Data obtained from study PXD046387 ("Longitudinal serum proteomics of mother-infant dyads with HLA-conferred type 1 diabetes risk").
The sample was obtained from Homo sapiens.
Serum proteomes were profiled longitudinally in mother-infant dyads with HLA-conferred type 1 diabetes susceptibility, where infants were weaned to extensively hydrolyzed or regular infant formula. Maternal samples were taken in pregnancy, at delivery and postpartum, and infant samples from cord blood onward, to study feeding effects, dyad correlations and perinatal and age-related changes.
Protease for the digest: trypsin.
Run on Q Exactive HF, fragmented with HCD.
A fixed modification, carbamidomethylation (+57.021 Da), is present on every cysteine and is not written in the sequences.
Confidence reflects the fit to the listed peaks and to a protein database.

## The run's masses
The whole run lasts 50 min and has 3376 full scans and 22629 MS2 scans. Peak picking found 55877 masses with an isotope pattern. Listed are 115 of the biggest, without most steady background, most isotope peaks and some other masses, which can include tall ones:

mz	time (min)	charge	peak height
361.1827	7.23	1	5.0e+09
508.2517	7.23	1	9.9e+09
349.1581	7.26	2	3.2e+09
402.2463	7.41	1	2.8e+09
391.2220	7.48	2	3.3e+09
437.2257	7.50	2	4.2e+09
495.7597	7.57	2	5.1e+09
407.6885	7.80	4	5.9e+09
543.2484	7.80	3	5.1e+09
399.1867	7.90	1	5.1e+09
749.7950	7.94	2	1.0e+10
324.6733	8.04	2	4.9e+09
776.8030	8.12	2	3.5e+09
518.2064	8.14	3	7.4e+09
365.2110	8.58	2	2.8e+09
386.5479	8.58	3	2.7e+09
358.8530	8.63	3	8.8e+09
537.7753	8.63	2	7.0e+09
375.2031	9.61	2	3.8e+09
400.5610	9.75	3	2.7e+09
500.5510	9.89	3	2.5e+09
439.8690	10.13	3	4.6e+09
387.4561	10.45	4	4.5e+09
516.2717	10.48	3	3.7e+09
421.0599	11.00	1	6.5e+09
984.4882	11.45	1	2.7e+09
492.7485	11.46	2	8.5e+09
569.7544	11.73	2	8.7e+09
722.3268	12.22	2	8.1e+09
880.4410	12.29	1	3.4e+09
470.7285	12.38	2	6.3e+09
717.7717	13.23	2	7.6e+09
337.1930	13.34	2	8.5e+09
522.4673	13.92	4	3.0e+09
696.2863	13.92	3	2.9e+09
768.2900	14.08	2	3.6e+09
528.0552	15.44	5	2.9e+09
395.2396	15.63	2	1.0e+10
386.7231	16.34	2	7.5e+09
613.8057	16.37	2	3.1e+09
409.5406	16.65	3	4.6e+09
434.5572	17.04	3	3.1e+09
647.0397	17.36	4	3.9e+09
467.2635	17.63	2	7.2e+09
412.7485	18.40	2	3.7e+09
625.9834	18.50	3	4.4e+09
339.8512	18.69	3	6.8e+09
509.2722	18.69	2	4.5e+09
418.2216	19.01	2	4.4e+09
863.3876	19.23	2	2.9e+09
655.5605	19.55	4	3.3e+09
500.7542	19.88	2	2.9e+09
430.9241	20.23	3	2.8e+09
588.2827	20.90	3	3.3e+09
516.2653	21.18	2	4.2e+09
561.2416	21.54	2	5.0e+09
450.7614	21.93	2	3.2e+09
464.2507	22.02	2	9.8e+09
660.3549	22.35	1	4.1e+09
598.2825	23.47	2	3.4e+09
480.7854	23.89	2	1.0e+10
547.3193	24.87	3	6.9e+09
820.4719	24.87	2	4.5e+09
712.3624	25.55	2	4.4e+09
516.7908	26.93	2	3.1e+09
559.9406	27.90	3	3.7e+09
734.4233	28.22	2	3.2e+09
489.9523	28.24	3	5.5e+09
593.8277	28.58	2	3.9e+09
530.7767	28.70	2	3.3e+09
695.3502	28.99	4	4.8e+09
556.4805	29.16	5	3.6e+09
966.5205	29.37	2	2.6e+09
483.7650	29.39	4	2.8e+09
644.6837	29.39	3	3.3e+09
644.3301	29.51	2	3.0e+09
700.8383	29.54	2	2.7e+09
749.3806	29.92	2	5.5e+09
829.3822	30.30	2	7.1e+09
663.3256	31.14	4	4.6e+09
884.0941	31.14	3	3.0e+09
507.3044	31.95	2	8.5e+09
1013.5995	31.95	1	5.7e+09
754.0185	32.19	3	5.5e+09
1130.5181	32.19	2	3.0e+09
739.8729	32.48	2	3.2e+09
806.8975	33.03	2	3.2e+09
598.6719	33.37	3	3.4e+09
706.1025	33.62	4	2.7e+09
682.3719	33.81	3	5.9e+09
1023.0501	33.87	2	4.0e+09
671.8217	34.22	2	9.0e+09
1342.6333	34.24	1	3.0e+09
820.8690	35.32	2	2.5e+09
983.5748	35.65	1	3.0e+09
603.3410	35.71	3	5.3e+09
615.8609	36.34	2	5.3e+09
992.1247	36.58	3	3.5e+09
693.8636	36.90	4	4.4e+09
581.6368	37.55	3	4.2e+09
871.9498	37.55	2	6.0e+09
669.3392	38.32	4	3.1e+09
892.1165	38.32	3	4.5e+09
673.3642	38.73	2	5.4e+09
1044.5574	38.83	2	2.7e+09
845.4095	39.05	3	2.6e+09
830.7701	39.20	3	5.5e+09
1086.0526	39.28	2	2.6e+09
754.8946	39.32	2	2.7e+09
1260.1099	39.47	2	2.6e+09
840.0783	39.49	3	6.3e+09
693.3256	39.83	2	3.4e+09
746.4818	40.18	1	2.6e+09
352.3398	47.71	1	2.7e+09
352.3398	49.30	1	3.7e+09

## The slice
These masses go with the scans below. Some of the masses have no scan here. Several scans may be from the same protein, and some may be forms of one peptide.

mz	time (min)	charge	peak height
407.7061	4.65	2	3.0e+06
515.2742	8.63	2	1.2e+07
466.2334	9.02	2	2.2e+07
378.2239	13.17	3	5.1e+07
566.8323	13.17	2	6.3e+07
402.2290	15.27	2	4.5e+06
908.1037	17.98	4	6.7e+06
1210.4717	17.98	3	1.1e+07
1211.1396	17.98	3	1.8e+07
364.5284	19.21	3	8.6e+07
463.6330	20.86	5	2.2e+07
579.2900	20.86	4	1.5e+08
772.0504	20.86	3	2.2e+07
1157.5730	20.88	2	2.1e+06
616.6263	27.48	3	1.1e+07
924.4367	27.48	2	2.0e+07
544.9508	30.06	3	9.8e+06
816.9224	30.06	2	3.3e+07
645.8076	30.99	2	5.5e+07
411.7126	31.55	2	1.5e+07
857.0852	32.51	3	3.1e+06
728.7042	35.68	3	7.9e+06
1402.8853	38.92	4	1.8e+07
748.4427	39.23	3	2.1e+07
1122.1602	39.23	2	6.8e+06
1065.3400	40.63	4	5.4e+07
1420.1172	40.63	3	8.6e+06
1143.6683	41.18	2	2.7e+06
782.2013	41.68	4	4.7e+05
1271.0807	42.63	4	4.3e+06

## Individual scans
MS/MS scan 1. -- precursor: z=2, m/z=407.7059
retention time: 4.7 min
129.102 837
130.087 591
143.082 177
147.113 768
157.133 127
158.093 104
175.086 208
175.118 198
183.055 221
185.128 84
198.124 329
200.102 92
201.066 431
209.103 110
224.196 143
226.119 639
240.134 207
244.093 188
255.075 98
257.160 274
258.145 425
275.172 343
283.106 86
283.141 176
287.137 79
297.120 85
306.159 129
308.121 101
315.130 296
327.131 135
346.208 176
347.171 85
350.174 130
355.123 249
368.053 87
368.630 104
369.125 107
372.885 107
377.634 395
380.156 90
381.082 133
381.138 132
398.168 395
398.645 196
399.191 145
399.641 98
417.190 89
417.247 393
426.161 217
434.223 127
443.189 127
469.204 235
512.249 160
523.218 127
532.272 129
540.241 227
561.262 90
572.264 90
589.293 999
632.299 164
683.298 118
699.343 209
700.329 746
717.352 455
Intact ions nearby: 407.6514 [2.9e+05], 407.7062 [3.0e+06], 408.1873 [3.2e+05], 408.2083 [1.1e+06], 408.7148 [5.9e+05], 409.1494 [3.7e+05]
First choice: PQGDAAQK, 99%
Protein: Alpha-1-antitrypsin (SERPINA1, P01009)
Fragment ions: [(147.113, "y1"), (275.172, "y2"), (346.208, "y3"), (417.247, "y4"), (532.272, "y5"), (589.293, "y6"), (717.352, "y7"), (226.119, "b2"), (283.141, "b3"), (398.168, "b4"), (469.204, "b5"), (540.241, "b6"), (129.102, "y1-H2O"), (130.087, "y1-NH3"), (257.160, "y2-H2O"), (258.145, "y2-NH3"), (572.264, "y6-NH3"), (699.343, "y7-H2O"), (700.329, "y7-NH3"), (350.174, "y7-H2O²⁺"), (380.156, "b4-H2O"), (381.138, "b4-NH3"), (523.218, "b6-NH3"), (198.124, "a2"), (512.249, "a6"), (399.191, "parent-NH3²⁺"), (143.082, "int. AA"), (200.102, "int. AQ"), (244.093, "int. GDA"), (315.130, "int. GDAA")]

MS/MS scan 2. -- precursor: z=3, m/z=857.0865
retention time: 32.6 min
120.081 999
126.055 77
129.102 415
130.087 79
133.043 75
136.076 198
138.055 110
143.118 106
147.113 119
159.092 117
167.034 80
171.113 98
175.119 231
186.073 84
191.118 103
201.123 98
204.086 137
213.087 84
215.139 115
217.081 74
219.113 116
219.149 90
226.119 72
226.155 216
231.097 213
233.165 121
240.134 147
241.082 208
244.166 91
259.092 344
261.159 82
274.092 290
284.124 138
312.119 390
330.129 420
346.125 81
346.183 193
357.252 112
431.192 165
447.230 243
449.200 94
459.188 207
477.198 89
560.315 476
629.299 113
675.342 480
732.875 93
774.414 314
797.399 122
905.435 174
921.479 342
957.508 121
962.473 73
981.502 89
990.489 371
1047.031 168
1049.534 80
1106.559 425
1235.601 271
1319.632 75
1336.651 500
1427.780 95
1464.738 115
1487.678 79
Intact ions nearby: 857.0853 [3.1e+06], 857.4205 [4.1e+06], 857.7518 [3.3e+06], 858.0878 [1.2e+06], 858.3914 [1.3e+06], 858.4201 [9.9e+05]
First choice: EEAFLGITDEKTEGQFVDLTGNR, 99%
Protein: Mannose-binding protein C (MBL2, P11226)
Fragment ions: [(175.119, "y1"), (346.183, "y3"), (447.230, "y4"), (560.315, "y5"), (675.342, "y6"), (774.414, "y7"), (921.479, "y8"), (1049.534, "y9"), (1106.559, "y10"), (1235.601, "y11"), (1336.651, "y12"), (1464.738, "y13"), (732.875, "y13²⁺"), (797.399, "y14²⁺"), (905.435, "y16²⁺"), (990.489, "y18²⁺"), (1047.031, "y19²⁺"), (259.092, "b2"), (330.129, "b3"), (477.198, "b4"), (1319.632, "y12-NH3"), (241.082, "b2-H2O"), (312.119, "b3-H2O"), (459.188, "b4-H2O"), (629.299, "b6-H2O"), (231.097, "a2"), (449.200, "a4"), (143.118, "int. LG-CO"), (171.113, "int. LG"), (191.118, "int. AF-CO"), (215.139, "int. IT"), (217.081, "int. TD"), (219.113, "int. AF"), (233.165, "int. FL-CO"), (261.159, "int. FL"), (346.125, "int. TDE"), (120.081, "F immonium")]

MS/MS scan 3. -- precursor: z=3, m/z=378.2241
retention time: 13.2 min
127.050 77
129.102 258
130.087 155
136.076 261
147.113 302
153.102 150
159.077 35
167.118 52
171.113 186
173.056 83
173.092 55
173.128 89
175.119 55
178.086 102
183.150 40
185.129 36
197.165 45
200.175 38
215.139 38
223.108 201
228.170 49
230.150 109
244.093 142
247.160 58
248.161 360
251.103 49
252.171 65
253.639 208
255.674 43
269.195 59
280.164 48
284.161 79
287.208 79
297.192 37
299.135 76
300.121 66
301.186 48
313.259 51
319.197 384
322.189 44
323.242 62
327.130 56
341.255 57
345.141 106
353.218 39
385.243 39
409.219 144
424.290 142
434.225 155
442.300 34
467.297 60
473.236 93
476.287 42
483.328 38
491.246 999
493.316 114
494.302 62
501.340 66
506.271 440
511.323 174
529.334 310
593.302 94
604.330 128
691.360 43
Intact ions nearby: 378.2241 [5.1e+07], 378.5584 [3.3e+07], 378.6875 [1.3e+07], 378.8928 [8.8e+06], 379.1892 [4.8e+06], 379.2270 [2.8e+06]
First choice: KVLTSLGDATK, 99%
Protein: Hemoglobin subunit gamma-1 (HBG1, P69891) (or a close relative)
Fragment ions: [(147.113, "y1"), (248.161, "y2"), (319.197, "y3"), (434.225, "y4"), (491.246, "y5"), (604.330, "y6"), (691.360, "y7"), (228.170, "b2"), (341.255, "b3"), (442.300, "b4"), (529.334, "b5"), (129.102, "y1-H2O"), (130.087, "y1-NH3"), (230.150, "y2-H2O"), (301.186, "y3-H2O"), (473.236, "y5-H2O"), (323.242, "b3-H2O"), (424.290, "b4-H2O"), (511.323, "b5-H2O"), (200.175, "a2"), (313.259, "a3"), (501.340, "a5"), (171.113, "int. LG"), (173.056, "int. GD"), (173.092, "int. AT"), (215.139, "int. LT"), (244.093, "int. GDA"), (345.141, "int. GDAT")]

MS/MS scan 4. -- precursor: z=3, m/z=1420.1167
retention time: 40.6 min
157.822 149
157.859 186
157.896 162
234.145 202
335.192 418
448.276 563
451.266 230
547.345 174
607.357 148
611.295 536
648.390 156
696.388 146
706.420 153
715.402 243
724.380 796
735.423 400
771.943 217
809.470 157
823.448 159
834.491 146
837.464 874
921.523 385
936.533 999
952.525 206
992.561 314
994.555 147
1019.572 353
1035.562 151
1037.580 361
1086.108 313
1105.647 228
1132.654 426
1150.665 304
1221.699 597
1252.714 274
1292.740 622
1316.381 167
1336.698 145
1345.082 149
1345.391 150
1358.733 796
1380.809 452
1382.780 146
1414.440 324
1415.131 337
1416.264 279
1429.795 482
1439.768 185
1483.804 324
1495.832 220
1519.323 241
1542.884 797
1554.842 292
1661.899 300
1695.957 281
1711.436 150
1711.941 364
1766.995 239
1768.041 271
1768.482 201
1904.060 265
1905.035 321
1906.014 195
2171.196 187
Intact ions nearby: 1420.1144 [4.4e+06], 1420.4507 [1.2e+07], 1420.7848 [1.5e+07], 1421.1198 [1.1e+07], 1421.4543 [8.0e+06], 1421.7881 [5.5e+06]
First choice: LLSHCLLVTLAAHLPAEFTPAVHASLDKFLASVSTVLTSK, 99%
Protein: Hemoglobin subunit alpha (HBA1, P69905) (or a close relative)
Fragment ions: [(234.145, "y2"), (335.192, "y3"), (448.276, "y4"), (547.345, "y5"), (648.390, "y6"), (735.423, "y7"), (834.491, "y8"), (921.523, "y9"), (992.561, "y10"), (1105.647, "y11"), (1252.714, "y12"), (1380.809, "y13"), (1495.832, "y14"), (1695.957, "y16"), (1766.995, "y17"), (1904.060, "y18"), (952.525, "y18²⁺"), (2171.196, "y21"), (1086.108, "y21²⁺"), (1358.733, "y26²⁺"), (1483.804, "y28²⁺"), (1519.323, "y29²⁺"), (1554.842, "y30²⁺"), (1661.899, "y32²⁺"), (1711.436, "y33²⁺"), (451.266, "b4"), (611.295, "b5"), (724.380, "b6"), (837.464, "b7"), (936.533, "b8"), (1037.580, "b9"), (1150.665, "b10"), (1221.699, "b11"), (1292.740, "b12"), (1429.795, "b13"), (715.402, "b13²⁺"), (1542.884, "b14"), (771.943, "b14²⁺"), (1439.768, "b27²⁺"), (1019.572, "b9-H2O"), (1132.654, "b10-H2O"), (1035.562, "b19-H2O²⁺"), (696.388, "a6"), (809.470, "a7"), (1414.440, "parent-NH3³⁺"), (1711.941, "y33²⁺ 13C")]

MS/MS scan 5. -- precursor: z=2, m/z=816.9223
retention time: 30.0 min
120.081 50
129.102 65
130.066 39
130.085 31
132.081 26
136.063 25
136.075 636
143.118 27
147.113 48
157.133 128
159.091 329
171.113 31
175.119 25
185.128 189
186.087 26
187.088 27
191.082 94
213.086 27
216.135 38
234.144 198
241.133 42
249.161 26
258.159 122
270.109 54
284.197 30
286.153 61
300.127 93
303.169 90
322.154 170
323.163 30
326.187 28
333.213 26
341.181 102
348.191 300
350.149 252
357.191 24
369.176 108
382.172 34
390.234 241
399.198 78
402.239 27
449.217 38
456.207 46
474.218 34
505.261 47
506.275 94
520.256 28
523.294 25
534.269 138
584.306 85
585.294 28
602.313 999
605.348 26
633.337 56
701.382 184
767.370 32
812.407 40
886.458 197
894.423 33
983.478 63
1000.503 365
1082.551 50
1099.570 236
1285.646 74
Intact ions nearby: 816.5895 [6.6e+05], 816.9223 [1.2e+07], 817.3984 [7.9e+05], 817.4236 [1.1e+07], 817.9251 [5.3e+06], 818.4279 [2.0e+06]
First choice: ALYWVNGQVPDGVSK, 99%
Protein: Apolipoprotein B-100 (APOB, P04114)
Fragment ions: [(147.113, "y1"), (234.144, "y2"), (333.213, "y3"), (390.234, "y4"), (505.261, "y5"), (602.313, "y6"), (701.382, "y7"), (886.458, "y9"), (1000.503, "y10"), (1099.570, "y11"), (1285.646, "y12"), (185.128, "b2"), (348.191, "b3"), (534.269, "b4"), (633.337, "b5"), (129.102, "y1-H2O"), (130.085, "y1-NH3"), (216.135, "y2-H2O"), (584.306, "y6-H2O"), (812.407, "y8-NH3"), (983.478, "y10-NH3"), (1082.551, "y11-NH3"), (157.133, "a2"), (506.275, "a4"), (186.087, "int. GQ"), (213.086, "int. PD"), (258.159, "int. WV-CO"), (270.109, "int. PDG"), (286.153, "int. WV"), (300.127, "int. NGQ"), (322.154, "int. YW-CO"), (350.149, "int. YW"), (369.176, "int. VPDG"), (399.198, "int. VNGQ"), (449.217, "int. YWV"), (456.207, "int. PDGVS"), (136.075, "Y immonium"), (159.091, "W immonium")]

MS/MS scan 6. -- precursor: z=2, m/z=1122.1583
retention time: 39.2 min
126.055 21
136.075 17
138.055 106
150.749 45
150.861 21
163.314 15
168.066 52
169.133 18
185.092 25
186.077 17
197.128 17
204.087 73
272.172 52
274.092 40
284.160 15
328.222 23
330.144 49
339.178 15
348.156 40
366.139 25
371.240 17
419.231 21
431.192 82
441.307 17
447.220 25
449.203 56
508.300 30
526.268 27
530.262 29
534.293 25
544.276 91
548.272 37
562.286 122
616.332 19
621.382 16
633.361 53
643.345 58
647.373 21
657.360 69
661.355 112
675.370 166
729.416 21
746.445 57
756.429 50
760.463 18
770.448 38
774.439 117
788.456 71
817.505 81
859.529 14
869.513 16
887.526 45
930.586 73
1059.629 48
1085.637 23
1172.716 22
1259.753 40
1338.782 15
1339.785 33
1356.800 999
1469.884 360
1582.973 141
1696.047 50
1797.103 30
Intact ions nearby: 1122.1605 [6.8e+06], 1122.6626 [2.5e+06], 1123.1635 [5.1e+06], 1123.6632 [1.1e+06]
First choice: VPSYTLILPSLELPVLHVPR, 99%
Protein: Apolipoprotein B-100 (APOB, P04114)
Fragment ions: [(272.172, "y2"), (371.240, "y3"), (508.300, "y4"), (621.382, "y5"), (817.505, "y7"), (930.586, "y8"), (1059.629, "y9"), (1172.716, "y10"), (1259.753, "y11"), (1356.800, "y12"), (1469.884, "y13"), (1582.973, "y14"), (1696.047, "y15"), (1797.103, "y16"), (197.128, "b2"), (284.160, "b3"), (447.220, "b4"), (548.272, "b5"), (661.355, "b6"), (774.439, "b7"), (887.526, "b8"), (1338.782, "y12-H2O"), (1339.785, "y12-NH3"), (530.262, "b5-H2O"), (643.345, "b6-H2O"), (756.429, "b7-H2O"), (869.513, "b8-H2O"), (169.133, "a2"), (419.231, "a4"), (633.361, "a6"), (746.445, "a7"), (859.529, "a8"), (185.092, "int. PS"), (328.222, "int. TLI"), (330.144, "int. PSY-H2O"), (348.156, "int. PSY"), (441.307, "int. TLIL"), (449.203, "int. PSYT"), (562.286, "int. PSYTL"), (675.370, "int. PSYTLI"), (136.075, "Y immonium")]

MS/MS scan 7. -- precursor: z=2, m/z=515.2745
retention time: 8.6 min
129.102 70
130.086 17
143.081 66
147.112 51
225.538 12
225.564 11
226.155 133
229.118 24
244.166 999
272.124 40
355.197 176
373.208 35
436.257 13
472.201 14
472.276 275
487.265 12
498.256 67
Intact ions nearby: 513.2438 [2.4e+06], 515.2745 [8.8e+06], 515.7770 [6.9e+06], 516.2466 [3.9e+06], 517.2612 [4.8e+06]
First choice: KPPDSYPPK with an M+1 precursor, 20%; else KTHMKCPK, 15%
Another sequence also explains some of the peaks.
Protein: Disintegrin and metalloproteinase domain-containing protein 12 (ADAM12, O43184), if the peptide is right
Fragment ions under the best match: [(147.112, "y1"), (244.166, "y2"), (226.155, "b2"), (129.102, "y1-H2O"), (130.086, "y1-NH3"), (487.265, "y4-NH3")]

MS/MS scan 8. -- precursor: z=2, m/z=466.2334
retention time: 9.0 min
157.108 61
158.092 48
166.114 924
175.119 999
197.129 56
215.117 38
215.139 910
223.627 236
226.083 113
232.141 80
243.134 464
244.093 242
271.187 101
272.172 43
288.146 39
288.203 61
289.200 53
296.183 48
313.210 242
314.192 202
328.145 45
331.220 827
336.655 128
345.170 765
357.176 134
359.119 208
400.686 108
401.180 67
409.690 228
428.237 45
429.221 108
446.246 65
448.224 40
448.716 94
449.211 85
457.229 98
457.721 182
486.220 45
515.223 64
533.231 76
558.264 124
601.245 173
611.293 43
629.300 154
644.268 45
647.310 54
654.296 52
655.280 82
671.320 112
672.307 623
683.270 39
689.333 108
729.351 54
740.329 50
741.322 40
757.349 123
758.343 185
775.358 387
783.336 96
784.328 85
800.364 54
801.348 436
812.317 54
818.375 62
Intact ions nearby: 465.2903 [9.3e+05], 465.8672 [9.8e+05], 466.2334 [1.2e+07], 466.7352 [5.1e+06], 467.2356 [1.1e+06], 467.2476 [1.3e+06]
First choice: LENEDRR, 99%
Protein: Alpha-1-antitrypsin (SERPINA1, P01009)
Fragment ions: [(175.119, "y1"), (331.220, "y2"), (446.246, "y3"), (288.146, "y4²⁺"), (689.333, "y5"), (345.170, "y5²⁺"), (818.375, "y6"), (409.690, "y6²⁺"), (243.134, "b2"), (357.176, "b3"), (486.220, "b4"), (601.245, "b5"), (757.349, "b6"), (157.108, "y1-H2O"), (158.092, "y1-NH3"), (313.210, "y2-H2O"), (314.192, "y2-NH3"), (428.237, "y3-H2O"), (429.221, "y3-NH3"), (558.264, "y4-NH3"), (671.320, "y5-H2O"), (672.307, "y5-NH3"), (336.655, "y5-NH3²⁺"), (800.364, "y6-H2O"), (801.348, "y6-NH3"), (400.686, "y6-H2O²⁺"), (401.180, "y6-NH3²⁺"), (740.329, "b6-NH3"), (215.139, "a2"), (729.351, "a6"), (457.229, "parent-H2O²⁺"), (457.721, "parent-NH3²⁺"), (226.083, "int. EN-H2O"), (244.093, "int. EN"), (359.119, "int. NED"), (515.223, "int. NEDR")]

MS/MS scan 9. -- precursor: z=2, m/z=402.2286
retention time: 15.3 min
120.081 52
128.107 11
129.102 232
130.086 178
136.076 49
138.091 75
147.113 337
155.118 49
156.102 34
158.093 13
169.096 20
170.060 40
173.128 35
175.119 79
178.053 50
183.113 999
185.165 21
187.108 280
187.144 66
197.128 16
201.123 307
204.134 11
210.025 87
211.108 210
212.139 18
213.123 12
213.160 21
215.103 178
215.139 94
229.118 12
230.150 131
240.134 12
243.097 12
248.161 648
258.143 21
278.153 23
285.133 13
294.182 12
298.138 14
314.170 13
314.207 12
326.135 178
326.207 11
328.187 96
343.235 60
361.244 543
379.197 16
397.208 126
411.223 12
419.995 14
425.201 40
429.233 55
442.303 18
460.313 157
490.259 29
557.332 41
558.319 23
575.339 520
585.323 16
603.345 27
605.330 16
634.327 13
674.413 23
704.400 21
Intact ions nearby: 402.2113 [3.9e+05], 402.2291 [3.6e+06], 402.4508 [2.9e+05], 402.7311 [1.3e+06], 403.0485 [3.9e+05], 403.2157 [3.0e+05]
First choice: EVDVLTK, 99%
Protein: Apolipoprotein B-100 (APOB, P04114)
Fragment ions: [(147.113, "y1"), (248.161, "y2"), (361.244, "y3"), (460.313, "y4"), (575.339, "y5"), (674.413, "y6"), (229.118, "b2"), (129.102, "y1-H2O"), (130.086, "y1-NH3"), (230.150, "y2-H2O"), (343.235, "y3-H2O"), (442.303, "y4-H2O"), (557.332, "y5-H2O"), (558.319, "y5-NH3"), (211.108, "b2-H2O"), (326.135, "b3-H2O"), (425.201, "b4-H2O"), (201.123, "a2"), (185.165, "int. VL-CO"), (187.108, "int. VD-CO"), (187.144, "int. LT-CO"), (197.128, "int. LT-H2O"), (213.160, "int. VL"), (215.103, "int. VD"), (215.139, "int. LT"), (314.170, "int. VDV"), (314.207, "int. VLT"), (328.187, "int. DVL"), (429.233, "int. DVLT")]

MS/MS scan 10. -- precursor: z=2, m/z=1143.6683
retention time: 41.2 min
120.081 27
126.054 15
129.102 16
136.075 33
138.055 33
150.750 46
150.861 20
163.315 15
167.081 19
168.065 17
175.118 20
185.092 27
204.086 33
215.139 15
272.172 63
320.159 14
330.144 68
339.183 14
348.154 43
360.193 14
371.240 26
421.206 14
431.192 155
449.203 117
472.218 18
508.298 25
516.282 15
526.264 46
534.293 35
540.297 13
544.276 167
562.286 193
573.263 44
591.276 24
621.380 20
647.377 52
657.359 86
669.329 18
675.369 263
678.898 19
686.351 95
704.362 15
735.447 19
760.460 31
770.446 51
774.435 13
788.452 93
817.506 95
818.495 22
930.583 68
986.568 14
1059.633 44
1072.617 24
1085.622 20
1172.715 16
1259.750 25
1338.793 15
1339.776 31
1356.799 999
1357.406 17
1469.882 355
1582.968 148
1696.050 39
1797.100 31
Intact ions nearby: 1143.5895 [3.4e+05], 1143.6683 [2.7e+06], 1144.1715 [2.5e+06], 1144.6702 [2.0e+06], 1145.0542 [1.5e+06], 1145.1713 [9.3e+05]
Relative to scan 6, this peptide measures about 43.02 Da heavier. The peaks in common include that scan's y9, y10, y11, y12, y13, y14, y15 and y16. Shifted by that mass: that scan's b6 to 704.362.
First choice: (+43.01)-VPSYTLILPSLELPVLHVPR, 90%
Protein: Apolipoprotein B-100 (APOB, P04114)
Fragment ions: [(175.118, "y1"), (272.172, "y2"), (371.240, "y3"), (508.298, "y4"), (621.380, "y5"), (817.506, "y7"), (930.583, "y8"), (1059.633, "y9"), (1172.715, "y10"), (1259.750, "y11"), (1356.799, "y12"), (678.898, "y12²⁺"), (1469.882, "y13"), (735.447, "y13²⁺"), (1582.968, "y14"), (1696.050, "y15"), (1797.100, "y16"), (1072.617, "y19²⁺"), (591.276, "b5"), (704.362, "b6"), (1338.793, "y12-H2O"), (1339.776, "y12-NH3"), (472.218, "b4-H2O"), (573.263, "b5-H2O"), (686.351, "b6-H2O"), (167.081, "int. PS-H2O"), (185.092, "int. PS"), (215.139, "int. TL"), (330.144, "int. PSY-H2O"), (348.154, "int. PSY"), (449.203, "int. PSYT"), (562.286, "int. PSYTL"), (675.369, "int. PSYTLI"), (136.075, "Y immonium")]

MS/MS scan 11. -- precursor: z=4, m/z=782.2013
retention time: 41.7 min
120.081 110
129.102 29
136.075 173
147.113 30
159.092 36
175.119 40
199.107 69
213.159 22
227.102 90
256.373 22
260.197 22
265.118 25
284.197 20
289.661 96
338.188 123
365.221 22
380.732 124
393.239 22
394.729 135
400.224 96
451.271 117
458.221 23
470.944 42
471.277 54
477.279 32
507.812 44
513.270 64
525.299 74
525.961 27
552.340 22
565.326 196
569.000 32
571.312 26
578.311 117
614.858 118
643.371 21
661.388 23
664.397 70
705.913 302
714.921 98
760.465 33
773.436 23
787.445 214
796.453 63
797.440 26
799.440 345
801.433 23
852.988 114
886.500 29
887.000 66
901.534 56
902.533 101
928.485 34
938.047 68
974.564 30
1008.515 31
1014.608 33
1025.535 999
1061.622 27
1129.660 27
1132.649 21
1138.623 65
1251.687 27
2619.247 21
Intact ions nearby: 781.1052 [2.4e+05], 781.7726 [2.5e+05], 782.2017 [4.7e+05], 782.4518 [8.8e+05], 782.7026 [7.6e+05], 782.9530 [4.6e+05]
First choice: RVHANPLLIDVVTYLVALIPEPSAQQLR, 99%
Protein: Apolipoprotein B-100 (APOB, P04114)
Fragment ions: [(175.119, "y1"), (799.440, "y7"), (400.224, "y7²⁺"), (928.485, "y8"), (1025.535, "y9"), (513.270, "y9²⁺"), (1138.623, "y10"), (1251.687, "y11"), (393.239, "b3"), (578.311, "b5"), (289.661, "b5²⁺"), (338.188, "b6²⁺"), (394.729, "b7²⁺"), (901.534, "b8"), (451.271, "b8²⁺"), (1014.608, "b9"), (507.812, "b9²⁺"), (1129.660, "b10"), (565.326, "b10²⁺"), (614.858, "b11²⁺"), (664.397, "b12²⁺"), (714.921, "b13²⁺"), (796.453, "b14²⁺"), (852.988, "b15²⁺"), (569.000, "b15³⁺"), (902.533, "b16²⁺"), (938.047, "b17²⁺"), (1008.515, "y9-NH3"), (120.081, "b2-NH3²⁺"), (705.913, "b13-H2O²⁺"), (787.445, "b14-H2O²⁺"), (199.107, "int. PE-CO"), (213.159, "int. LV"), (227.102, "int. PE"), (265.118, "int. TY"), (284.197, "int. LVA"), (552.340, "int. PLLID"), (136.075, "Y immonium")]

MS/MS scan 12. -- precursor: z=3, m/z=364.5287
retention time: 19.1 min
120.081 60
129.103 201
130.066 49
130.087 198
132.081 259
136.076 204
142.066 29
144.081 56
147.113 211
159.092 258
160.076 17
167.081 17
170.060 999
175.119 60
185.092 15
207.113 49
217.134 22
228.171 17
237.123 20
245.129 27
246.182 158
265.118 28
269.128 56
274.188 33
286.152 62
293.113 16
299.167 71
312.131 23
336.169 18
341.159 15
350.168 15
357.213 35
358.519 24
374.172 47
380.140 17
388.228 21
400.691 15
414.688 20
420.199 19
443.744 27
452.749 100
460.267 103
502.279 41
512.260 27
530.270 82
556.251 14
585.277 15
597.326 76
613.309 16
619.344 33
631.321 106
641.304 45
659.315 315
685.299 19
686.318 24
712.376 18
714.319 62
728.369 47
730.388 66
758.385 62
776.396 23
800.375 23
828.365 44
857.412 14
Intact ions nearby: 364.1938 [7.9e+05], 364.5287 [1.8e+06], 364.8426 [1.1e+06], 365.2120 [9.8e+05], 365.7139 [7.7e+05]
First choice: WERPFEVK with an M+1 precursor, 90%
Protein: Alpha-1-antitrypsin (SERPINA1, P01009)
Fragment ions: [(147.113, "y1"), (246.182, "y2"), (619.344, "y5"), (388.228, "y6²⁺"), (452.749, "y7²⁺"), (129.103, "y1-H2O"), (130.087, "y1-NH3"), (228.171, "y2-H2O"), (357.213, "y3-H2O"), (443.744, "y7-H2O²⁺"), (350.168, "b5-NH3²⁺"), (828.365, "b6-NH3"), (414.688, "b6-NH3²⁺"), (358.519, "parent-NH3³⁺"), (374.172, "int. PFE"), (530.270, "int. ERPF"), (120.081, "F immonium"), (159.092, "W immonium")]

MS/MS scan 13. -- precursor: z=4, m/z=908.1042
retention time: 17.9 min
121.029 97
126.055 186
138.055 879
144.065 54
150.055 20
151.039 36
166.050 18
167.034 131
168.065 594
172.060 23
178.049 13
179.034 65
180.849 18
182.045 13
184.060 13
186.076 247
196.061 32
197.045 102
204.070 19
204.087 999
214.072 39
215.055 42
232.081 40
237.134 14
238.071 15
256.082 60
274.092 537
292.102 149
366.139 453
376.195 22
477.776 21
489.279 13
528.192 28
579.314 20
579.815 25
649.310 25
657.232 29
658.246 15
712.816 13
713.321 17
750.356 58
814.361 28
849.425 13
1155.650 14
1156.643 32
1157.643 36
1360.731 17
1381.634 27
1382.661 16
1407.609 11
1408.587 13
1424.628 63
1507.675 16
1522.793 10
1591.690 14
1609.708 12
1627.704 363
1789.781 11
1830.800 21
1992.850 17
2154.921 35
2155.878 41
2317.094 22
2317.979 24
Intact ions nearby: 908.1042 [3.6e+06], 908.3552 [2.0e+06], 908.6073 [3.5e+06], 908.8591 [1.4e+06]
First choice: MDGASN(+2204.77)VTCINSR, 90%
Protein: Complement factor H (CFH, P08603)
Fragment ions: [(376.195, "y3"), (489.279, "y4"), (649.310, "y5"), (750.356, "y6"), (849.425, "y7"), (658.246, "b7-NH3"), (138.055, "HexNAc fragment"), (144.065, "HexNAc fragment"), (168.065, "HexNAc-2H2O"), (186.076, "HexNAc-H2O"), (204.087, "HexNAc"), (274.092, "NeuAc-H2O"), (292.102, "NeuAc"), (366.139, "HexHexNAc"), (528.192, "Hex2HexNAc"), (657.232, "HexHexNAcNeuAc"), (712.816, "Y0²⁺"), (814.361, "Y1²⁺"), (1424.628, "Y0"), (1627.704, "Y1"), (1830.800, "Y2"), (1992.850, "Y3"), (713.321, "Y0²⁺ 13C")]

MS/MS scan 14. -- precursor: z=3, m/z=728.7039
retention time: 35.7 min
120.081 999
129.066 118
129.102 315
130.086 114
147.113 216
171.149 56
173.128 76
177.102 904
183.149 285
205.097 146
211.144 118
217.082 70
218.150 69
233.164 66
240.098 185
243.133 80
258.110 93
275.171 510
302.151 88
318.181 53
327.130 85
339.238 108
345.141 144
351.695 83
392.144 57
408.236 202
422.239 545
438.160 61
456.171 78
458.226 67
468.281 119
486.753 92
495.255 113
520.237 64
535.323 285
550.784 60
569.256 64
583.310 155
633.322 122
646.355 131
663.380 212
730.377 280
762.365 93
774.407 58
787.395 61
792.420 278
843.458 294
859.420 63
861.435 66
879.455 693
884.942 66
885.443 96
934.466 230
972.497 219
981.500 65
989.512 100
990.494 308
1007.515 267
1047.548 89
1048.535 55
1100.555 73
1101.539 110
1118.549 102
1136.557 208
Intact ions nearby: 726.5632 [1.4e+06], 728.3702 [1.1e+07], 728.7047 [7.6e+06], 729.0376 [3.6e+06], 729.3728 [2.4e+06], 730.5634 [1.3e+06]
First choice: GFPIKEDFLEQSEQLFGAK with an M+1 precursor, 90%
Protein: Alpha-2-antiplasmin (SERPINF2, P08697)
Fragment ions: [(147.113, "y1"), (218.150, "y2"), (275.171, "y3"), (422.239, "y4"), (535.323, "y5"), (663.380, "y6"), (792.420, "y7"), (879.455, "y8"), (1007.515, "y9"), (1136.557, "y10"), (884.942, "y15²⁺"), (205.097, "b2"), (302.151, "b3"), (787.395, "b7"), (934.466, "b8"), (1047.548, "b9"), (129.102, "y1-H2O"), (130.086, "y1-NH3"), (646.355, "y6-NH3"), (774.407, "y7-H2O"), (989.512, "y9-H2O"), (990.494, "y9-NH3"), (495.255, "y9-H2O²⁺"), (1118.549, "y10-H2O"), (981.500, "y17-NH3²⁺"), (177.102, "a2"), (129.066, "int. GA"), (183.149, "int. PI-CO"), (211.144, "int. PI"), (217.082, "int. SE"), (240.098, "int. EQ-H2O"), (243.133, "int. LE"), (258.110, "int. EQ"), (318.181, "int. LFG"), (327.130, "int. EQS-H2O"), (339.238, "int. PIK"), (345.141, "int. EQS"), (392.144, "int. EDF"), (458.226, "int. LEQS"), (468.281, "int. PIKE"), (520.237, "int. KEDF"), (583.310, "int. PIKED"), (730.377, "int. PIKEDF"), (120.081, "F immonium"), (885.443, "y15²⁺ 13C")]

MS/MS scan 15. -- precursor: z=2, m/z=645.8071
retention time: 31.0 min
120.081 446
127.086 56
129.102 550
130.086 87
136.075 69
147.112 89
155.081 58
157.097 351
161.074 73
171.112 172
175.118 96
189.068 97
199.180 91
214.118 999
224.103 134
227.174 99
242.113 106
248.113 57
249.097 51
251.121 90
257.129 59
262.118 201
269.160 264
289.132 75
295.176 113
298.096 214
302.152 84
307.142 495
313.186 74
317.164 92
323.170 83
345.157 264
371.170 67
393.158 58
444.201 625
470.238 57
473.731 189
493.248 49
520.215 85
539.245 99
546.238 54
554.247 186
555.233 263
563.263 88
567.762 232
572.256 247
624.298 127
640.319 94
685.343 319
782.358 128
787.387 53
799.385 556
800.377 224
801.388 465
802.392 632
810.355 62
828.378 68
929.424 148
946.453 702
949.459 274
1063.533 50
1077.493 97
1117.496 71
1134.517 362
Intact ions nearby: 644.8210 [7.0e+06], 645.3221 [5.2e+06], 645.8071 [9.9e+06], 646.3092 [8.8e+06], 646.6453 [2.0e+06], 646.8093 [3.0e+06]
First choice: (+43.01)-LGMFNIQHCK, 90%
Protein: Alpha-1-antitrypsin (SERPINA1, P01009)
Fragment ions: [(147.112, "y1"), (307.142, "y2"), (444.201, "y3"), (572.256, "y4"), (685.343, "y5"), (799.385, "y6"), (946.453, "y7"), (473.731, "y7²⁺"), (1077.493, "y8"), (539.245, "y8²⁺"), (1134.517, "y9"), (567.762, "y9²⁺"), (157.097, "b1"), (214.118, "b2"), (345.157, "b3"), (130.086, "y1-NH3"), (289.132, "y2-H2O"), (554.247, "y4-H2O"), (555.233, "y4-NH3"), (782.358, "y6-NH3"), (929.424, "y7-NH3"), (1117.496, "y9-NH3"), (129.102, "a1"), (317.164, "a3"), (161.074, "int. GM-CO"), (189.068, "int. GM"), (262.118, "int. FN"), (298.096, "int. HC"), (393.158, "int. MFN"), (493.248, "int. NIQH"), (120.081, "F immonium")]

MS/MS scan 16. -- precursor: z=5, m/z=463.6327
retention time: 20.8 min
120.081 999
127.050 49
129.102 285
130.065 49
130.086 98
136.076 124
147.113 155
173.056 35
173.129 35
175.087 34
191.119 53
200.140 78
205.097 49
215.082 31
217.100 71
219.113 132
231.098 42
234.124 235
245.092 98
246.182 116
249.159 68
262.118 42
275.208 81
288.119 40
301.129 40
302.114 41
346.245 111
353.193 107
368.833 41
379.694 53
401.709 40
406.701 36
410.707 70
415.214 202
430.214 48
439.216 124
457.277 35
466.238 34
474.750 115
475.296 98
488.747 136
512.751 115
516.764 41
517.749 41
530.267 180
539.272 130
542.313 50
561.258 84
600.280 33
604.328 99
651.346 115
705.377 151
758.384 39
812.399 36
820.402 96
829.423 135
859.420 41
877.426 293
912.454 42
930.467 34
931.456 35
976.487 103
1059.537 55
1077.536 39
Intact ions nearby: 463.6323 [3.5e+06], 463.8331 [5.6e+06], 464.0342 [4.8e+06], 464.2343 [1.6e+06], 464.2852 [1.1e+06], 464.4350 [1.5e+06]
First choice: KLYHSEAFTVNFGDTEEAKK, 99%
Protein: Alpha-1-antitrypsin (SERPINA1, P01009)
Fragment ions: [(147.113, "y1"), (275.208, "y2"), (346.245, "y3"), (604.328, "y5"), (705.377, "y6"), (353.193, "y6²⁺"), (820.402, "y7"), (410.707, "y7²⁺"), (877.426, "y8"), (439.216, "y8²⁺"), (512.751, "y9²⁺"), (542.313, "b4"), (758.384, "b6"), (379.694, "b6²⁺"), (829.423, "b7"), (415.214, "b7²⁺"), (976.487, "b8"), (488.747, "b8²⁺"), (1077.536, "b9"), (539.272, "b9²⁺"), (129.102, "y1-H2O"), (130.086, "y1-NH3"), (457.277, "y4-H2O"), (859.420, "y8-H2O"), (430.214, "y8-H2O²⁺"), (561.258, "y10-NH3²⁺"), (812.399, "b7-NH3"), (406.701, "b7-NH3²⁺"), (530.267, "b9-H2O²⁺"), (173.056, "int. GD"), (191.119, "int. AF-CO"), (200.140, "int. AK"), (205.097, "int. FG"), (219.113, "int. AF"), (231.098, "int. TE"), (234.124, "int. NF-CO"), (262.118, "int. NF"), (288.119, "int. SEA"), (301.129, "int. YH"), (120.081, "F immonium"), (136.076, "Y immonium")]

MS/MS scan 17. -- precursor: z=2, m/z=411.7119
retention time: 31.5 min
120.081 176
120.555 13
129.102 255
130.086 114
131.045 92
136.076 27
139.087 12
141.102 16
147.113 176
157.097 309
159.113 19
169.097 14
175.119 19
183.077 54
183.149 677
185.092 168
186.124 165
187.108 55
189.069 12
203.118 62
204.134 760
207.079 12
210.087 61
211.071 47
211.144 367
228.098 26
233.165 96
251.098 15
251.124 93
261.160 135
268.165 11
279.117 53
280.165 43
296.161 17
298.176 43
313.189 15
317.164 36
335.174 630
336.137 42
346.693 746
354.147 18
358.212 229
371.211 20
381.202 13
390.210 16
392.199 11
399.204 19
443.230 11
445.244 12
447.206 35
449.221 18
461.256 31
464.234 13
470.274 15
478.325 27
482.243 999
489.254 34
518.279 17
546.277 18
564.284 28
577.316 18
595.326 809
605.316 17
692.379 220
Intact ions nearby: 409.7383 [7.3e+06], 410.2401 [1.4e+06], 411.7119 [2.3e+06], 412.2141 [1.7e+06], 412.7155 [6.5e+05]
First choice: (+43.01)-SPLFMGK, 90%
Protein: Alpha-1-antitrypsin (SERPINA1, P01009)
Fragment ions: [(147.113, "y1"), (204.134, "y2"), (335.174, "y3"), (482.243, "y4"), (595.326, "y5"), (692.379, "y6"), (346.693, "y6²⁺"), (131.045, "b1"), (228.098, "b2"), (129.102, "y1-H2O"), (130.086, "y1-NH3"), (186.124, "y2-H2O"), (187.108, "y2-NH3"), (317.164, "y3-H2O"), (464.234, "y4-H2O"), (210.087, "b2-H2O"), (313.189, "a3"), (183.149, "int. PL-CO"), (189.069, "int. MG"), (211.144, "int. PL"), (233.165, "int. LF-CO"), (261.160, "int. LF"), (279.117, "int. FM"), (336.137, "int. FMG"), (358.212, "int. PLF"), (392.199, "int. LFM"), (449.221, "int. LFMG"), (489.254, "int. PLFM"), (546.277, "int. PLFMG"), (120.081, "F immonium")]

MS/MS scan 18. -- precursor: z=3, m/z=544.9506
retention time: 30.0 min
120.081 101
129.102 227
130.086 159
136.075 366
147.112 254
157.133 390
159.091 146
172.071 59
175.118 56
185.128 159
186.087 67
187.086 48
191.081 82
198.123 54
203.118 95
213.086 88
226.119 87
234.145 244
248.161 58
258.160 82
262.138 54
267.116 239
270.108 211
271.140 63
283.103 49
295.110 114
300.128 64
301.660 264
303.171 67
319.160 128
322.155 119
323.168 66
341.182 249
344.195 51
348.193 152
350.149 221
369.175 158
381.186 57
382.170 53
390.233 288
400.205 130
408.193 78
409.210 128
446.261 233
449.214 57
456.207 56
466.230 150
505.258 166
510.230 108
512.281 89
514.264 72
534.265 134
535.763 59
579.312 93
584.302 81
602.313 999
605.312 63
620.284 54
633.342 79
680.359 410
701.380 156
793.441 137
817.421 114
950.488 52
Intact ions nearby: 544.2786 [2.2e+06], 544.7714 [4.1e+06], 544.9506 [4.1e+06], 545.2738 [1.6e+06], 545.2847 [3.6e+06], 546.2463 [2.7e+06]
Same neutral mass as scan 5, in a different charge state and at about the same time. Recurring here: that scan's b4, b5, y1, y2, y4, y5, y6 and y7.
First choice: ALYWVNGQVPDGVSK, 99%
Protein: Apolipoprotein B-100 (APOB, P04114)
Fragment ions: [(147.112, "y1"), (234.145, "y2"), (390.233, "y4"), (505.258, "y5"), (602.313, "y6"), (301.660, "y6²⁺"), (701.380, "y7"), (185.128, "b2"), (348.193, "b3"), (534.265, "b4"), (633.342, "b5"), (129.102, "y1-H2O"), (130.086, "y1-NH3"), (584.302, "y6-H2O"), (157.133, "a2"), (172.071, "int. NG"), (186.087, "int. GQ"), (213.086, "int. PD"), (270.108, "int. PDG"), (271.140, "int. VNG"), (300.128, "int. NGQ"), (322.155, "int. YW-CO"), (350.149, "int. YW"), (369.175, "int. VPDG"), (449.214, "int. YWV"), (456.207, "int. PDGVS"), (136.075, "Y immonium"), (159.091, "W immonium")]

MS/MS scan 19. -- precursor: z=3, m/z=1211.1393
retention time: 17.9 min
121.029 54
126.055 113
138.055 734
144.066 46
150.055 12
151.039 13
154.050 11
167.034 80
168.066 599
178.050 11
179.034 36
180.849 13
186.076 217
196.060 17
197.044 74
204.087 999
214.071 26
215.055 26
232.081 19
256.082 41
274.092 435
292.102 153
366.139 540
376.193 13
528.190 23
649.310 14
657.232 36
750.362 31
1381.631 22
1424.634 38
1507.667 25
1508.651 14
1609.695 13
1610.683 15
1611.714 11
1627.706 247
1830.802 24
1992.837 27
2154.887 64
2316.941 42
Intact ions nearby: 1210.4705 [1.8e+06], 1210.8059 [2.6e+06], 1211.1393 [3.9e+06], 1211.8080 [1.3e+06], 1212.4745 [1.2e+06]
First choice: no peptide assigned

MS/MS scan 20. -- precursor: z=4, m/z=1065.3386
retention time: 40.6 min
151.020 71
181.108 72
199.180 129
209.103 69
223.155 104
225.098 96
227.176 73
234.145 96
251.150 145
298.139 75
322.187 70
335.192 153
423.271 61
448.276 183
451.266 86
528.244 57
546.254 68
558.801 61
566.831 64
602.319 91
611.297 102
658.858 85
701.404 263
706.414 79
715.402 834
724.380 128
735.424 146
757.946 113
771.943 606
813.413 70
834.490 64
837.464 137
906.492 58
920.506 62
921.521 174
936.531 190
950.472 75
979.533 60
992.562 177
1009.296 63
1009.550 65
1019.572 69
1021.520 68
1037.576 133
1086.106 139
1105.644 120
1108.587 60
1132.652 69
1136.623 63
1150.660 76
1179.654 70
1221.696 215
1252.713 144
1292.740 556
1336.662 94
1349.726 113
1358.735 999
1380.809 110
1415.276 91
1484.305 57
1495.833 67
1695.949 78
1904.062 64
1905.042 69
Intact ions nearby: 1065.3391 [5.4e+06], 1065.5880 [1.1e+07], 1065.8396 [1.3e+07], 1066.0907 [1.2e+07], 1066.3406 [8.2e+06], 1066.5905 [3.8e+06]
The same neutral mass as scan 4, in a different charge state and at about the same time. Shared peaks include that scan's y11, y12, y13, y14, y16, y18, y21²⁺ and y26²⁺.
First choice: LLSHCLLVTLAAHLPAEFTPAVHASLDKFLASVSTVLTSK, 99%
Protein: Hemoglobin subunit alpha (HBA1, P69905) (or a close relative)
Fragment ions: [(234.145, "y2"), (335.192, "y3"), (448.276, "y4"), (735.424, "y7"), (834.490, "y8"), (921.521, "y9"), (992.562, "y10"), (1105.644, "y11"), (1252.713, "y12"), (1380.809, "y13"), (1495.833, "y14"), (1695.949, "y16"), (1904.062, "y18"), (1086.106, "y21²⁺"), (1136.623, "y22²⁺"), (1358.735, "y26²⁺"), (1415.276, "y27²⁺"), (227.176, "b2"), (451.266, "b4"), (611.297, "b5"), (724.380, "b6"), (837.464, "b7"), (936.531, "b8"), (1037.576, "b9"), (1150.660, "b10"), (1221.696, "b11"), (1292.740, "b12"), (715.402, "b13²⁺"), (771.943, "b14²⁺"), (920.506, "b17²⁺"), (1349.726, "y26-H2O²⁺"), (1019.572, "b9-H2O"), (1132.652, "b10-H2O"), (566.831, "b10-H2O²⁺"), (199.180, "a2"), (423.271, "a4"), (181.108, "int. AH-CO"), (209.103, "int. AH"), (223.155, "int. HL-CO"), (225.098, "int. SH"), (251.150, "int. HL"), (298.139, "int. PAE"), (322.187, "int. AHL"), (546.254, "int. PAEFT")]

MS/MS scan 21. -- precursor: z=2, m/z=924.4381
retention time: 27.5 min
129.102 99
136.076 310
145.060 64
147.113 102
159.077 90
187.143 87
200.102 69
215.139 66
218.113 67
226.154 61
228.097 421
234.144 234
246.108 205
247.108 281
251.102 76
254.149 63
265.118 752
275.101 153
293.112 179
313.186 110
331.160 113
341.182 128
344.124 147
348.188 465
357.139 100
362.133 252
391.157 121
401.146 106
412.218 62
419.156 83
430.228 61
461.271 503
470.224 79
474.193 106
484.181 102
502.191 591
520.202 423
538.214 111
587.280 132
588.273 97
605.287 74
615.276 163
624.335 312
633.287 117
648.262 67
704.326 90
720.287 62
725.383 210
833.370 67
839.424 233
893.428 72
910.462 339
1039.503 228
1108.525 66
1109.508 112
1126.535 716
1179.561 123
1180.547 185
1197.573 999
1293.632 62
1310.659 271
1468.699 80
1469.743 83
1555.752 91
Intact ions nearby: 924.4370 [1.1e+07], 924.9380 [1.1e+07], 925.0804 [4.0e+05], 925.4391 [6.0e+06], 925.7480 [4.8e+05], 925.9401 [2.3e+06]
First choice: EYSGTIASEANTYLNSK, 99%
Protein: Apolipoprotein B-100 (APOB, P04114)
Fragment ions: [(147.113, "y1"), (234.144, "y2"), (348.188, "y3"), (461.271, "y4"), (624.335, "y5"), (725.383, "y6"), (839.424, "y7"), (910.462, "y8"), (1039.503, "y9"), (1126.535, "y10"), (1197.573, "y11"), (1310.659, "y12"), (1555.752, "y15"), (293.112, "b2"), (538.214, "b5"), (129.102, "y1-H2O"), (331.160, "y3-NH3"), (893.428, "y8-NH3"), (1108.525, "y10-H2O"), (1109.508, "y10-NH3"), (1179.561, "y11-H2O"), (1180.547, "y11-NH3"), (1293.632, "y12-NH3"), (275.101, "b2-H2O"), (362.133, "b3-H2O"), (419.156, "b4-H2O"), (520.202, "b5-H2O"), (633.287, "b6-H2O"), (704.326, "b7-H2O"), (265.118, "a2"), (145.060, "int. SG"), (159.077, "int. GT"), (187.143, "int. TI-CO"), (215.139, "int. TI"), (228.097, "int. SGT-H2O"), (246.108, "int. SGT"), (251.102, "int. YS"), (136.076, "Y immonium")]

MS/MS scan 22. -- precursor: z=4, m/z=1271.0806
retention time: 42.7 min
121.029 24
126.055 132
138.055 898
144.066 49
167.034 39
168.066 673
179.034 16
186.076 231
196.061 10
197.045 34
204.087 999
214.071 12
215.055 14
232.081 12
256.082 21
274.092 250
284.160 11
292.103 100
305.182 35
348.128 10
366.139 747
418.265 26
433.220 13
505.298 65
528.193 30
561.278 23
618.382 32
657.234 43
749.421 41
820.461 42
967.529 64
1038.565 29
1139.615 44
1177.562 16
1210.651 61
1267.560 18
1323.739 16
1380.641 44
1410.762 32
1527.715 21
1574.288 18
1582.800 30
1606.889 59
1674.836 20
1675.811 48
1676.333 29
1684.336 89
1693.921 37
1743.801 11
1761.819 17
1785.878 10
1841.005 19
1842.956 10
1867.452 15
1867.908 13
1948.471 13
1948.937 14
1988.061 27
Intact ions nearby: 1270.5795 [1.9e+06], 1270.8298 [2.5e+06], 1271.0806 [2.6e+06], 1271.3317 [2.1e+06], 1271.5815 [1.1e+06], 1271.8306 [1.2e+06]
First choice: no confident match

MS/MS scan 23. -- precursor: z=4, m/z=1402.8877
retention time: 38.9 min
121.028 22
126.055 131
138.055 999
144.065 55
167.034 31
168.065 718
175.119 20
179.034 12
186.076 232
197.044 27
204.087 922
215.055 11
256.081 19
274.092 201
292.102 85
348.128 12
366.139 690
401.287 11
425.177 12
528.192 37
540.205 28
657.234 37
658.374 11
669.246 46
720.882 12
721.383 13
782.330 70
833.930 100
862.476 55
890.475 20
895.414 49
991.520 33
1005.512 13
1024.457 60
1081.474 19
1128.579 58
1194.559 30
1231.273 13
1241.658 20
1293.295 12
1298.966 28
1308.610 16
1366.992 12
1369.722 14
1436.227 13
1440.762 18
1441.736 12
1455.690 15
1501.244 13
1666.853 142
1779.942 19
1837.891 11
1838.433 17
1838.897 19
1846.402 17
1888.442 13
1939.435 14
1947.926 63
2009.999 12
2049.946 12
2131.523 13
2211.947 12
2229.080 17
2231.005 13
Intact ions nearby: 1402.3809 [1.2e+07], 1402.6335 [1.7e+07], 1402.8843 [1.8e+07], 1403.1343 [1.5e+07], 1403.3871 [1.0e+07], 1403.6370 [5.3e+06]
First choice: ADTHDEILEGLNFNLTEIPEAQIHEGFQELLR plus an N-glycan near 1915 Da; its composition is open, taking the precursor as the M+2 isotope peak, 90%
Protein: Alpha-1-antitrypsin (SERPINA1, P01009)
Fragment ions: [(175.119, "y1"), (401.287, "y3"), (862.476, "y7"), (991.520, "y8"), (1128.579, "y9"), (1241.658, "y10"), (1369.722, "y11"), (1440.762, "y12"), (720.882, "y12²⁺"), (1666.853, "y14"), (833.930, "y14²⁺"), (1779.942, "y15"), (890.475, "y15²⁺"), (1005.512, "y17²⁺"), (425.177, "b4"), (540.205, "b5"), (669.246, "b6"), (782.330, "b7"), (895.414, "b8"), (1024.457, "b9"), (1081.474, "b10"), (1194.559, "b11"), (1308.610, "b12"), (138.055, "HexNAc fragment"), (144.065, "HexNAc fragment"), (168.065, "HexNAc-2H2O"), (186.076, "HexNAc-H2O"), (204.087, "HexNAc"), (366.139, "HexHexNAc"), (528.192, "Hex2HexNAc"), (1231.273, "Y0³⁺"), (1298.966, "Y1³⁺"), (1846.402, "Y0²⁺"), (721.383, "y12²⁺ 13C")]

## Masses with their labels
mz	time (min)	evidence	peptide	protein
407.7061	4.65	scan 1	PQGDAAQK	SERPINA1
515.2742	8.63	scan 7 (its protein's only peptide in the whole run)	KPPDSYPPK with an M+1 precursor (only a guess)	ADAM12, if the peptide is right (rests on one peptide)
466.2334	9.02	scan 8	LENEDRR	SERPINA1
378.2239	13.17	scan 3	KVLTSLGDATK	HBG1 (or a close relative)
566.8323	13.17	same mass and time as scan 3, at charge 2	KVLTSLGDATK	HBG1 (or a close relative)
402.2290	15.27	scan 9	EVDVLTK	APOB
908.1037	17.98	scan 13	MDGASN(+2204.77)VTCINSR	CFH
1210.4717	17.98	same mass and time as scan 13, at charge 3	MDGASN(+2204.77)VTCINSR	CFH
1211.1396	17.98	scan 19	unknown	-
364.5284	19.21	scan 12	WERPFEVK with an M+1 precursor	SERPINA1
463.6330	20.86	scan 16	KLYHSEAFTVNFGDTEEAKK	SERPINA1
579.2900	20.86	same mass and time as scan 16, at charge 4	KLYHSEAFTVNFGDTEEAKK	SERPINA1
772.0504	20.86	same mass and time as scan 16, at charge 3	KLYHSEAFTVNFGDTEEAKK	SERPINA1
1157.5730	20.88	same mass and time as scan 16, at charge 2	KLYHSEAFTVNFGDTEEAKK	SERPINA1
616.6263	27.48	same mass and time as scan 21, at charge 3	EYSGTIASEANTYLNSK	APOB
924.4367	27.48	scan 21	EYSGTIASEANTYLNSK	APOB
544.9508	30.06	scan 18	ALYWVNGQVPDGVSK	APOB
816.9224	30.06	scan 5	ALYWVNGQVPDGVSK	APOB
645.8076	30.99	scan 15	(+43.01)-LGMFNIQHCK	SERPINA1
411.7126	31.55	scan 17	(+43.01)-SPLFMGK	SERPINA1
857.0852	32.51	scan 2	EEAFLGITDEKTEGQFVDLTGNR	MBL2
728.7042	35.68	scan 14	GFPIKEDFLEQSEQLFGAK with an M+1 precursor	SERPINF2
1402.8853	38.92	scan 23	ADTHDEILEGLNFNLTEIPEAQIHEGFQELLR carrying about 1915 Da of N-glycan of unsettled composition, taking the precursor as the M+2 isotope peak	SERPINA1
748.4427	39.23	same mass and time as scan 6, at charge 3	VPSYTLILPSLELPVLHVPR	APOB
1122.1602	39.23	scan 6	VPSYTLILPSLELPVLHVPR	APOB
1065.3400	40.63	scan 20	LLSHCLLVTLAAHLPAEFTPAVHASLDKFLASVSTVLTSK	HBA1 (or a close relative)
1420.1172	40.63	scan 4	LLSHCLLVTLAAHLPAEFTPAVHASLDKFLASVSTVLTSK	HBA1 (or a close relative)
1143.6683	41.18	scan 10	(+43.01)-VPSYTLILPSLELPVLHVPR	APOB
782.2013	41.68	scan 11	RVHANPLLIDVVTYLVALIPEPSAQQLR	APOB
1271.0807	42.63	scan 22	unknown	-

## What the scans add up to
- Scans 1, 8, 12, 15, 16, 17 and 23: 7 peptides of Alpha-1-antitrypsin (SERPINA1, P01009). These scans cover residues 27-34, 94-125, 160-179, 218-225, 248-257, 300-306 and 405-411 of its 418 residues.
- Scans 5, 6, 9, 10, 11, 18 and 21: 5 peptides of Apolipoprotein B-100 (APOB, P04114). These scans cover residues 400-427, 718-732, 3292-3311, 3508-3524 and 3793-3799 of its 4563 residues.